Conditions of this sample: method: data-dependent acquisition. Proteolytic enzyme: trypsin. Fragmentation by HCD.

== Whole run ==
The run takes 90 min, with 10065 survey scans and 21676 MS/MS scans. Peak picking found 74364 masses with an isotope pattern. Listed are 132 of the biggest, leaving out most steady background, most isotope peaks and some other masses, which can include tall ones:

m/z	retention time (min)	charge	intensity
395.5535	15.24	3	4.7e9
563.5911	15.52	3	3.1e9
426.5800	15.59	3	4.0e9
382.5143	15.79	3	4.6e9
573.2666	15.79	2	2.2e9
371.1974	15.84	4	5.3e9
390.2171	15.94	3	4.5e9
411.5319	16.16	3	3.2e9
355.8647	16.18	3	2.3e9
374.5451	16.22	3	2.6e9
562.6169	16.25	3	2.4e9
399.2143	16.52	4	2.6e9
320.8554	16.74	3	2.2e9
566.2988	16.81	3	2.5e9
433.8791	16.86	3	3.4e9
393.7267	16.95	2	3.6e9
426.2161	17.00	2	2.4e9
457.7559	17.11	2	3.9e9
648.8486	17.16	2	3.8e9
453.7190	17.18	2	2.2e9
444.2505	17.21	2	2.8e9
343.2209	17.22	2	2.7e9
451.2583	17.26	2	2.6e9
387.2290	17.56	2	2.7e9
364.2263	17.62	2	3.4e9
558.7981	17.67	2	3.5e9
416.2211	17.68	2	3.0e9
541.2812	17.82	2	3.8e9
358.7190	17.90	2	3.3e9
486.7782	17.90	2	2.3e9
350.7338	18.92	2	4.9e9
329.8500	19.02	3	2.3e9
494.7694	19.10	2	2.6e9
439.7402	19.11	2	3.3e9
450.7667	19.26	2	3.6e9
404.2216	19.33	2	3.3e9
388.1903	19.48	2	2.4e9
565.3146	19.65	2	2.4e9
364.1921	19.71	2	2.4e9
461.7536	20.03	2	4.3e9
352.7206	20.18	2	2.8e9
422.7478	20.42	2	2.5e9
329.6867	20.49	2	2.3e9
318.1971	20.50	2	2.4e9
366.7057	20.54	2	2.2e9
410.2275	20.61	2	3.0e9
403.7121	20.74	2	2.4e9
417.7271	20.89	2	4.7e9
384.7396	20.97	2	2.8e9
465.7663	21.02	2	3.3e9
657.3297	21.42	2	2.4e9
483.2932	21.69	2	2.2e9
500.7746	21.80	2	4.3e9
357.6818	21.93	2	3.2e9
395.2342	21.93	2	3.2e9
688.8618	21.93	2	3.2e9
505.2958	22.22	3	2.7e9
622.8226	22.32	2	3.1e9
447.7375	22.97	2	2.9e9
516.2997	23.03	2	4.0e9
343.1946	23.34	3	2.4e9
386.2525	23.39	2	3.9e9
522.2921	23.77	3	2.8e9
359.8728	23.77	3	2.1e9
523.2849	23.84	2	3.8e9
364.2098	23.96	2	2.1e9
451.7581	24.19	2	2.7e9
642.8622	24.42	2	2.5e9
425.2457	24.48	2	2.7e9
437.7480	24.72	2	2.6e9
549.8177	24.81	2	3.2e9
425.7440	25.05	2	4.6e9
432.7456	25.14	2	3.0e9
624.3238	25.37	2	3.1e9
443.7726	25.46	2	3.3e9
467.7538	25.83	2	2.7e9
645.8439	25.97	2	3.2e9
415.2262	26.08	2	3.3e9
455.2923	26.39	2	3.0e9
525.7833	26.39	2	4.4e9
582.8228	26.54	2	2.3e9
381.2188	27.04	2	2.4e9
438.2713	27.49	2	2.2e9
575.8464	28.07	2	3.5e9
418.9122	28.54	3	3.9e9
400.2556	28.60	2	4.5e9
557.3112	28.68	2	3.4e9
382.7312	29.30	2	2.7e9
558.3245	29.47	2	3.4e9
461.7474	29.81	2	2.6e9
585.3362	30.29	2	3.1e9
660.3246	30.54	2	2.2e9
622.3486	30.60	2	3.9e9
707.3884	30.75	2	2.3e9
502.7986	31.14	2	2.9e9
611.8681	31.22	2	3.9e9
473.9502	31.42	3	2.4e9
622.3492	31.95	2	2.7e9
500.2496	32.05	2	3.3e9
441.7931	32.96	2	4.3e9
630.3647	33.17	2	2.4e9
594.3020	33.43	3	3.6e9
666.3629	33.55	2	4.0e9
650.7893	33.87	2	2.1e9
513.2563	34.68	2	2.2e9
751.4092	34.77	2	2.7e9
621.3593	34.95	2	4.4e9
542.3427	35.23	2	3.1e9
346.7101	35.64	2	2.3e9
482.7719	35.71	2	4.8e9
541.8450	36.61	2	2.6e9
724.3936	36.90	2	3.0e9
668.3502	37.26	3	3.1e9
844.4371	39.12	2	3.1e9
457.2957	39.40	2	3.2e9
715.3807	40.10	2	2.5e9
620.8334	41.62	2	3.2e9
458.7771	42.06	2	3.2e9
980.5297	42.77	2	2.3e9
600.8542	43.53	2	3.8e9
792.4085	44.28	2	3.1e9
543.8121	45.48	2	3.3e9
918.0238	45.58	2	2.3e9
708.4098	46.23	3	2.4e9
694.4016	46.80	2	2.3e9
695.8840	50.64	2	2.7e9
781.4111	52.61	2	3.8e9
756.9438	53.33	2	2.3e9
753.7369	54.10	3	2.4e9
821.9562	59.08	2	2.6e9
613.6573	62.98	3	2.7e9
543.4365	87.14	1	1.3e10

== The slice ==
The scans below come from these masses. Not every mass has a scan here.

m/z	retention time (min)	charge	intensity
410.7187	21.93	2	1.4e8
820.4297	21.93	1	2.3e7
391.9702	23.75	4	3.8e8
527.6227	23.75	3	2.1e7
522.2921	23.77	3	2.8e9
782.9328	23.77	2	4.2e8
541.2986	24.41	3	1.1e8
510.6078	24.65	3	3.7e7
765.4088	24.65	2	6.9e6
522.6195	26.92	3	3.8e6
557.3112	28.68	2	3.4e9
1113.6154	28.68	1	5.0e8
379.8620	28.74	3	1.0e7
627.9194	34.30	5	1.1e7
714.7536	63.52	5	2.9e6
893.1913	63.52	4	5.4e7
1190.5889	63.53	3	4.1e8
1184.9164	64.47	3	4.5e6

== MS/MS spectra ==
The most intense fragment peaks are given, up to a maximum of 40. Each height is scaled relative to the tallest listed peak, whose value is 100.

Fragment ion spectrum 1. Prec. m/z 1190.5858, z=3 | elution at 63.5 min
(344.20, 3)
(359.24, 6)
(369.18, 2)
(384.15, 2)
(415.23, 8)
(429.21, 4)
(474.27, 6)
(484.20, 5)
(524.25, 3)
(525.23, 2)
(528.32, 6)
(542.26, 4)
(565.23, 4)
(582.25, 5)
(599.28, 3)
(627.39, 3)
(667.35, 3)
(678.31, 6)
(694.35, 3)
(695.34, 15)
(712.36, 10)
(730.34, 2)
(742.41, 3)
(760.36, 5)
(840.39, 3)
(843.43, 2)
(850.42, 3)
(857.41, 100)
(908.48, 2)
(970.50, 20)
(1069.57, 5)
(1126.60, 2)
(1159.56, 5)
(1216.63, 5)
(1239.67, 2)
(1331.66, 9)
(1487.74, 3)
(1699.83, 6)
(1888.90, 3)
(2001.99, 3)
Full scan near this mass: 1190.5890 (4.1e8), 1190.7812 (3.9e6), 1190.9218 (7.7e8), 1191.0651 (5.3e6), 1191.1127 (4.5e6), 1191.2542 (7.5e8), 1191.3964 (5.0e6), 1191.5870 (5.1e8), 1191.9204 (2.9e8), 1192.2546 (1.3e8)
Fragment matches: 857.41 y8; 970.50 y9; 695.34 b7-NH3; 712.36 b7; 1331.66 y12; 415.23 int PVFA; 1699.83 y16; 359.24 y3; 528.32 int PVFAI; 474.27 y4; 1069.57 y10; 484.20 int PDGVD; 582.25 b6-NH3; 1216.63 y11; 760.36 y7; 429.21 y8^2+; 542.26 b5; 627.39 int PVFAIV; 599.28 b6; 850.42 y16^2+; 840.39 y8-NH3; 1487.74 y14; 344.20 int PVF; 694.35 b7-H2O; 524.25 b5-H2O; 1126.60 b11; 1239.67 b12; 908.48 b9; 384.15 int PGND; 525.23 b5-NH3; 369.18 int PDGV
Candidate: EANNLGIPVFAIVDTNSDPDGVDFVIPGNDDAIR (90%)

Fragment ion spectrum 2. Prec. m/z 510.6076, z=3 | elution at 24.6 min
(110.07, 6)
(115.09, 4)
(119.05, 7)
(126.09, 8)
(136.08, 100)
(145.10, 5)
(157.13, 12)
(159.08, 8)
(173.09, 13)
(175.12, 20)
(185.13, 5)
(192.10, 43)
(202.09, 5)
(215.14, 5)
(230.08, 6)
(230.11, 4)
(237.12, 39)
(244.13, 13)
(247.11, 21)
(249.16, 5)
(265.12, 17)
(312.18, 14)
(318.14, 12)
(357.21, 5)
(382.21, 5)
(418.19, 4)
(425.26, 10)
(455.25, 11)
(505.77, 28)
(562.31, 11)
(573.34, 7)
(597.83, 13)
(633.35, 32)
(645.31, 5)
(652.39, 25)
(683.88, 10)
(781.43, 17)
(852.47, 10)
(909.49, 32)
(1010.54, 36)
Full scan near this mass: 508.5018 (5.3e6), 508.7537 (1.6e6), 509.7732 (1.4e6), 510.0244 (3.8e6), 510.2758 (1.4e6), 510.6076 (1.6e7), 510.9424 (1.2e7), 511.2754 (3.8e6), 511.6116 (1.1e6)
Fragment matches: 136.08 imm Y; 237.12 a2; 1010.54 y9; 633.35 y12^2+; 909.49 y8; 505.77 y9^2+; 652.39 y5; 247.11 b2-H2O; 175.12 y1; 265.12 b2; 781.43 y6; 312.18 y2; 597.83 y11^2+; 173.09 int TA; 244.13 int TAA; 157.13 int AI-CO; 318.14 b3-H2O; 455.25 y8^2+; 562.31 y10^2+; 852.47 y7; 425.26 y3; 683.88 y13^2+; 159.08 int TG; 126.09 imm K(ac)-NH3; 110.07 imm H; 145.10 int TA-CO; 215.14 int IT; 185.13 int AI; 357.21 int TAAI; 382.21 y6-H2O^2+; 230.11 int TGA
Candidate: YTAAITGAEGK[+42.0106]IHR (85%)

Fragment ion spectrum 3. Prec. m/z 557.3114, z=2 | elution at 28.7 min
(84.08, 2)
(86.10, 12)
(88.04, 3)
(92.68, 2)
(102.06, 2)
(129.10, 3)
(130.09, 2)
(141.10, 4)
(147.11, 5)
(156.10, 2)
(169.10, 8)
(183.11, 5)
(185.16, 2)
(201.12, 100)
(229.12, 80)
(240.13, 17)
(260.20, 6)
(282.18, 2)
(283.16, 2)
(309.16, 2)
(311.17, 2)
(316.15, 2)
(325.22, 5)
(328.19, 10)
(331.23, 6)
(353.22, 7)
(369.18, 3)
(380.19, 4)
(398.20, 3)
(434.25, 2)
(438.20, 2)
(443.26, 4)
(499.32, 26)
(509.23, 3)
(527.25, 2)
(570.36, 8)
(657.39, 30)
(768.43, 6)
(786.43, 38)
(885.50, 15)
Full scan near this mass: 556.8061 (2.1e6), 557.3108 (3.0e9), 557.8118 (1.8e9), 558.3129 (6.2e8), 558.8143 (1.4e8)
Fragment matches: 201.12 a2; 229.12 b2; 786.43 y8; 657.39 y7; 499.32 y5; 240.13 int APA; 885.50 y9; 86.10 imm L/I; 328.19 b3; 570.36 y6; 169.10 int AP; 353.22 int PAAL; 768.43 y8-H2O; 260.20 y2; 331.23 y3; 147.11 y1; 141.10 int AP-CO; 443.26 y9^2+; 129.10 y1-H2O; 88.04 a1; 84.08 imm K-NH3; 434.25 y9-H2O^2+; 130.09 y1-NH3; 102.06 imm E; 311.17 int APAA; 316.15 int VES
Candidate: DLVESAPAALK (99%)

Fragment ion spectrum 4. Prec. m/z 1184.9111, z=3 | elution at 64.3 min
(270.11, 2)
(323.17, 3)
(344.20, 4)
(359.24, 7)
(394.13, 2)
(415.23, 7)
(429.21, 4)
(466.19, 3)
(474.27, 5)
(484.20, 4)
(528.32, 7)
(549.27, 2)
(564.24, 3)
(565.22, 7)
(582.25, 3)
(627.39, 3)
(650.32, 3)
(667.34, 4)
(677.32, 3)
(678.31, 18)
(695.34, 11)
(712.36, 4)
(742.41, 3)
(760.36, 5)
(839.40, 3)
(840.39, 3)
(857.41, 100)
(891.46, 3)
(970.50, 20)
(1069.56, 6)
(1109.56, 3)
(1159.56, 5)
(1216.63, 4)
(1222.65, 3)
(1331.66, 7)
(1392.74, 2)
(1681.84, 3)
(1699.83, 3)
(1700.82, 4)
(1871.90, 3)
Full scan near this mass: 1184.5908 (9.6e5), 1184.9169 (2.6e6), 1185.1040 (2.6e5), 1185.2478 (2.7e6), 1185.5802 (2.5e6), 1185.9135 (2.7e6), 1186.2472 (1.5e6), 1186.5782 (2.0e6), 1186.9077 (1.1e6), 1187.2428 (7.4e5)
Fragment matches: 857.41 y8; 970.50 y9; 678.31 b7-NH3; 695.34 b7; 528.32 int PVFAI; 415.23 int PVFA; 565.22 b6-NH3; 359.24 y3; 1331.66 y12; 1069.56 y10; 474.27 y4; 760.36 y7; 1216.63 y11; 667.34 a7; 429.21 y8^2+; 344.20 int PVF; 484.20 int PDGVD; 1700.82 y16 13C; 627.39 int PVFAIV; 564.24 b6-H2O; 840.39 y8-NH3; 839.40 y8-H2O; 1699.83 y16; 1222.65 b12; 582.25 b6; 891.46 b9; 1109.56 b11; 677.32 b7-H2O; 394.13 b4-H2O; 270.11 int PDG
Candidate: EANN[-17.0265]LGIPVFAIVDTNSDPDGVDFVIPGNDDAIR (20%); EAN[-17.0265]NLGIPVFAIVDTNSDPDGVDFVIPGNDDAIR (20%)
Positional isomers that this scan does not fully resolve.

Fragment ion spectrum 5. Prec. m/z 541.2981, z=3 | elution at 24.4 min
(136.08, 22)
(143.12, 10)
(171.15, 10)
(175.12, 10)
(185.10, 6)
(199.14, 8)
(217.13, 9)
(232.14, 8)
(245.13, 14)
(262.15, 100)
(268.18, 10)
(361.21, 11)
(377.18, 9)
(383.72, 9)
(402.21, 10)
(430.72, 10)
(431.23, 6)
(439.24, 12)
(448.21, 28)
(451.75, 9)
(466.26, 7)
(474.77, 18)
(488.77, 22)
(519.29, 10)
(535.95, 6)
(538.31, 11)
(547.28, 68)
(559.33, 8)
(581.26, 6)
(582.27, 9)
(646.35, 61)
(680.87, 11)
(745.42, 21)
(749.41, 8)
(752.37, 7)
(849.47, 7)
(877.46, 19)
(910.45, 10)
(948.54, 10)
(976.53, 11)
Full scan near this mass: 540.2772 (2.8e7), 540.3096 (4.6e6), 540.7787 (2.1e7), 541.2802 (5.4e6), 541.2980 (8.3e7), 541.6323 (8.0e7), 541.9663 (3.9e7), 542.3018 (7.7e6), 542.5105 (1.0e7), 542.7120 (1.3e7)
Fragment matches: 262.15 y2; 547.28 y5; 646.35 y6; 448.21 y4; 488.77 b7^2+; 136.08 imm Y; 745.42 y7; 877.46 b6; 245.13 y2-NH3; 439.24 b6^2+; 976.53 b7; 538.31 b8^2+; 680.87 b11^2+; 948.54 a7; 430.72 b6-NH3^2+; 171.15 int VV-CO; 175.12 y1; 377.18 y3; 199.14 int VV; 749.41 b5; 849.47 a6
Candidate: [+57.0215]-KRPFYQVVVADSR (20%); K[+57.0215]RPFYQVVVADSR (15%)
Positional isomers that this scan does not fully resolve.

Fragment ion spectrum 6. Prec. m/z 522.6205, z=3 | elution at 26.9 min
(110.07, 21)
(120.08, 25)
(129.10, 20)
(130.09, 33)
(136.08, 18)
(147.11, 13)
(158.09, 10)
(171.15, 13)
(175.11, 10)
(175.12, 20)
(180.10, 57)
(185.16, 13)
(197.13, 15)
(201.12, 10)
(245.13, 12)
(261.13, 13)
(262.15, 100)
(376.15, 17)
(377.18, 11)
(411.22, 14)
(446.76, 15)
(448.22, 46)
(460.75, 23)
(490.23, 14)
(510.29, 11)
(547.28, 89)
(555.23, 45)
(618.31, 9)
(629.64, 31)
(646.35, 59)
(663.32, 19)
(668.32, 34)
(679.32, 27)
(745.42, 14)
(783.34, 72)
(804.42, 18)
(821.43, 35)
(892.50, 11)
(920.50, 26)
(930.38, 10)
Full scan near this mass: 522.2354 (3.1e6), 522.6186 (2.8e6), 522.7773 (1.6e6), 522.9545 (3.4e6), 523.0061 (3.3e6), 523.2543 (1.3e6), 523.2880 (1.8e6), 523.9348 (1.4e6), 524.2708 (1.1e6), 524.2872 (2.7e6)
Fragment matches: 262.15 y2; 547.28 y5; 646.35 y6; 448.22 y4; 821.43 b6; 920.50 b7; 120.08 imm F; 460.75 b7^2+; 175.12 y1; 136.08 imm Y; 411.22 b6^2+; 745.42 y7; 245.13 y2-NH3; 510.29 b8^2+; 377.18 y3; 892.50 a7; 158.09 y1-NH3
Candidate: KRPFYQ[+0.9840]VVVADSR (95%)

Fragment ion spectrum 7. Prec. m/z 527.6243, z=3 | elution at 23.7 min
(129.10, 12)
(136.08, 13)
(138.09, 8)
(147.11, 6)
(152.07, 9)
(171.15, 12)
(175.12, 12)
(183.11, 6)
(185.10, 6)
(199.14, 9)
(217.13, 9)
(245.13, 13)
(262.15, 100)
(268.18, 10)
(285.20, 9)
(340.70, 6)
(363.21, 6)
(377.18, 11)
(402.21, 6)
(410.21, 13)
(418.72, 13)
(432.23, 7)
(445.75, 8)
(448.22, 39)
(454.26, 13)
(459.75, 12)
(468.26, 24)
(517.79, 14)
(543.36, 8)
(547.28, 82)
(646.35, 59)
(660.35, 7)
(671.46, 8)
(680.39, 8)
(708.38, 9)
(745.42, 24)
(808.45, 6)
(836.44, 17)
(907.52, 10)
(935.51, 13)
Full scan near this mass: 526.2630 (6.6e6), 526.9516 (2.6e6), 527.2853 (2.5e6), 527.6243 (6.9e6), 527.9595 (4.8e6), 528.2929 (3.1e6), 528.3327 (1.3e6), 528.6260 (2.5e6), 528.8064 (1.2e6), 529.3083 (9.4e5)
Against scan 6, the neutral mass is about 15.01 Da heavier. Shared peaks include scan 6's y1, y2, y3, y4, y5, y6 and y7. Moved by the same mass, divided by the ion's charge: that scan's b6 to 836.44, b6^2+ to 418.72, b7 to 935.51, b7^2+ to 468.26, b8^2+ to 517.79.
Fragment matches: 262.15 y2; 547.28 y5; 646.35 y6; 448.22 y4; 468.26 b7^2+; 745.42 y7; 836.44 b6; 517.79 b8^2+; 136.08 imm Y; 245.13 y2-NH3; 410.21 b6-NH3^2+; 935.51 b7; 418.72 b6^2+; 459.75 b7-NH3^2+; 171.15 int VV-CO; 175.12 y1; 377.18 y3; 268.18 b2-NH3; 907.52 a7; 708.38 b5; 285.20 b2; 199.14 int VV; 680.39 a5; 660.35 b11^2+; 808.45 a6
Candidate: KRP[+15.9949]FYQVVVADSR (70%)

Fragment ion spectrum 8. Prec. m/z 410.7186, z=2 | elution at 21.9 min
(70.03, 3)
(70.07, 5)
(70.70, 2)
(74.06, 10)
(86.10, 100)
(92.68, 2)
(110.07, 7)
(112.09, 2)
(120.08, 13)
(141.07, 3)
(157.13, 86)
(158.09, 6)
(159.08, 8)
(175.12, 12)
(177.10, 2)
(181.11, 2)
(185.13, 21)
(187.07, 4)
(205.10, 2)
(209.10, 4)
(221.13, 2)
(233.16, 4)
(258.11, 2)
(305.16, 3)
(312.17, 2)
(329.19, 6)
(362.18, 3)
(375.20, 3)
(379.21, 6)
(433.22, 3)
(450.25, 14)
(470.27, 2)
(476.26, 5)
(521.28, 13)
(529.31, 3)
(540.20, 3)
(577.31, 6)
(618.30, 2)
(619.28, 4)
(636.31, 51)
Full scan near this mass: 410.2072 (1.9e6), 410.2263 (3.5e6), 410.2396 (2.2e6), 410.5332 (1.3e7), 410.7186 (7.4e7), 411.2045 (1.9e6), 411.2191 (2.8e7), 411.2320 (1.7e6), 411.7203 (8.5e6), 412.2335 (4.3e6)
Fragment matches: 86.10 imm L/I; 157.13 a2; 636.31 y6; 185.13 b2; 450.25 y4; 521.28 y5; 120.08 imm F; 175.12 y1; 159.08 int N[+0.9840]A-CO; 158.09 y1-NH3; 379.21 y3; 187.07 int N[+0.9840]A; 619.28 y6-NH3; 362.18 y3-NH3; 305.16 y2-NH3; 433.22 y4-NH3; 375.20 y7^2+; 177.10 int GF-CO; 258.11 int N[+0.9840]AA; 112.09 imm R-NH3; 205.10 int GF
Candidate: ALN[+0.9840]AAGFR (99%)

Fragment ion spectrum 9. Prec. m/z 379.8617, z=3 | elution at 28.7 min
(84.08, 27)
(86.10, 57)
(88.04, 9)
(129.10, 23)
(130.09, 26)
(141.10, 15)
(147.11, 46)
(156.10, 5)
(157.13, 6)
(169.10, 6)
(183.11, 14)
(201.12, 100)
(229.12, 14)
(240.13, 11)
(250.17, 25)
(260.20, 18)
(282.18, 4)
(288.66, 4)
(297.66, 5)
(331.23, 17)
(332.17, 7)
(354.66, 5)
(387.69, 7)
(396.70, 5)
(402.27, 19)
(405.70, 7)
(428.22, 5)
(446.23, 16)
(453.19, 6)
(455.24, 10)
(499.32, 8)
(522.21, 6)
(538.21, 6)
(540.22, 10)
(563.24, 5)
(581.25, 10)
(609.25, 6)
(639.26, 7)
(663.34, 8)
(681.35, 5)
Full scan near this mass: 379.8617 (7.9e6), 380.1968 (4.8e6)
Fragment matches: none
Candidate: unassigned

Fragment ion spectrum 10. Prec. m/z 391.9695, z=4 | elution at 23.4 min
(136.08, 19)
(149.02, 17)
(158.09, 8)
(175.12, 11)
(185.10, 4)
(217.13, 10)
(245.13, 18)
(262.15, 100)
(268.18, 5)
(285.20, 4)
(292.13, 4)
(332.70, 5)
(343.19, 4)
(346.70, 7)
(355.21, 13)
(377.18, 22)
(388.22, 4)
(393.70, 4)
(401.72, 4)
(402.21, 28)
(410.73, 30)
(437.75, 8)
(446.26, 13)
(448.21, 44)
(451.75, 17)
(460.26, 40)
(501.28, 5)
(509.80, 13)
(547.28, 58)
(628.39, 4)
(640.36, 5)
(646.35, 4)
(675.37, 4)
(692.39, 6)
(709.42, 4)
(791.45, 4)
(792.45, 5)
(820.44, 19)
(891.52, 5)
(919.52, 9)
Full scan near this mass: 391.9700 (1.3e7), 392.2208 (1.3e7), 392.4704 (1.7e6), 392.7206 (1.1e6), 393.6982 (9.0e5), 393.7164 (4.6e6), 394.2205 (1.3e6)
Compared with scan 6, this peptide measures about 0.99 Da lighter. Shared peaks include that scan's y1, y2, y3, y4, y5 and y6. Moved by the same mass, divided by the ion's charge: scan 6's b6 to 820.44, b6^2+ to 410.73, b7 to 919.52, b7^2+ to 460.26, b8^2+ to 509.80.
Fragment matches: 262.15 y2; 547.28 y5; 448.21 y4; 460.26 b7^2+; 410.73 b6^2+; 402.21 b6-NH3^2+; 377.18 y3; 820.44 b6; 136.08 imm Y; 245.13 y2-NH3; 451.75 b7-NH3^2+; 509.80 b8^2+; 175.12 y1; 919.52 b7; 158.09 y1-NH3; 346.70 b5^2+; 692.39 b5; 268.18 b2-NH3; 792.45 a6; 891.52 a7; 501.28 b8-NH3^2+; 285.20 b2; 292.13 int YQ; 401.72 b6-H2O^2+; 646.35 y6
Candidate: KRPFYQVVVADSR (99%)

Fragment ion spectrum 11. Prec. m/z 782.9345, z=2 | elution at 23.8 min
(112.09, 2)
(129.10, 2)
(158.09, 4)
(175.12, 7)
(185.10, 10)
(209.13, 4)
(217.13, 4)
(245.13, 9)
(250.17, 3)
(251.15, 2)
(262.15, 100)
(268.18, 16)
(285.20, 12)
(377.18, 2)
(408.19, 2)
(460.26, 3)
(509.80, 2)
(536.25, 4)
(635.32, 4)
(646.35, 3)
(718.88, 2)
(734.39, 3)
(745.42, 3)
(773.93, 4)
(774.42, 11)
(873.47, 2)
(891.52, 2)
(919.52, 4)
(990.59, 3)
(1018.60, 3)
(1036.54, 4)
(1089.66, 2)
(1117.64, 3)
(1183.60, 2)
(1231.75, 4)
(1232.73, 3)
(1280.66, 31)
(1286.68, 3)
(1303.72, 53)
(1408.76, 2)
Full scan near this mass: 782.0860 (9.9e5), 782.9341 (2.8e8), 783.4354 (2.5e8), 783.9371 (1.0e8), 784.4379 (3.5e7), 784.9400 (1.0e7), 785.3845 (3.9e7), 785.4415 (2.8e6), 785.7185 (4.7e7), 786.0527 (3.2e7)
Same neutral mass as scan 10, at another charge and at about the same time. Recurring here: scan 10's b2, b7, b7^2+, b8^2+, y1, y2, y3 and y6.
Fragment matches: 262.15 y2; 1303.72 b11; 1280.66 y11; 268.18 b2-NH3; 285.20 b2; 774.42 precursor-NH3^2+; 245.13 y2-NH3; 175.12 y1; 536.25 int PFYQ; 773.93 precursor-H2O^2+; 635.32 int PFYQV; 1036.54 y9; 158.09 y1-NH3; 919.52 b7; 460.26 b7^2+; 1117.64 b9; 1286.68 b11-NH3; 646.35 y6; 734.39 int PFYQVV; 745.42 y7; 112.09 imm R-NH3; 891.52 a7; 408.19 int PFY; 509.80 b8^2+; 1089.66 a9; 377.18 y3; 1183.60 y10; 873.47 y8; 718.88 y12^2+
Candidate: KRPFYQVVVADSR (99%)

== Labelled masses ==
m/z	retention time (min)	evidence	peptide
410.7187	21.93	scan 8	ALN[+0.9840]AAGFR
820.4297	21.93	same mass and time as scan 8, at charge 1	ALN[+0.9840]AAGFR
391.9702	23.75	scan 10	KRPFYQVVVADSR
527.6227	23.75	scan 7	KRP[+15.9949]FYQVVVADSR (uncertain)
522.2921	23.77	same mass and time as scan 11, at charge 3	KRPFYQVVVADSR
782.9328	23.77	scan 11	KRPFYQVVVADSR
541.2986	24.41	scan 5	[+57.0215]-KRPFYQVVVADSR (only a guess)
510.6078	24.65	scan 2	YTAAITGAEGK[+42.0106]IHR
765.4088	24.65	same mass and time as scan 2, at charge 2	YTAAITGAEGK[+42.0106]IHR
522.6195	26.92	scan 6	KRPFYQ[+0.9840]VVVADSR
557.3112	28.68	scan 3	DLVESAPAALK
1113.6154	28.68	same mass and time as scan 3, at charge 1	DLVESAPAALK
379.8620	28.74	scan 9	not assigned
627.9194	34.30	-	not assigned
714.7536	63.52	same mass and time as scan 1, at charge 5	EANNLGIPVFAIVDTNSDPDGVDFVIPGNDDAIR
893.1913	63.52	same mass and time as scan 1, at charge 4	EANNLGIPVFAIVDTNSDPDGVDFVIPGNDDAIR
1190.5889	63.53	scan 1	EANNLGIPVFAIVDTNSDPDGVDFVIPGNDDAIR
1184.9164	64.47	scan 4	EANN[-17.0265]LGIPVFAIVDTNSDPDGVDFVIPGNDDAIR (only a guess)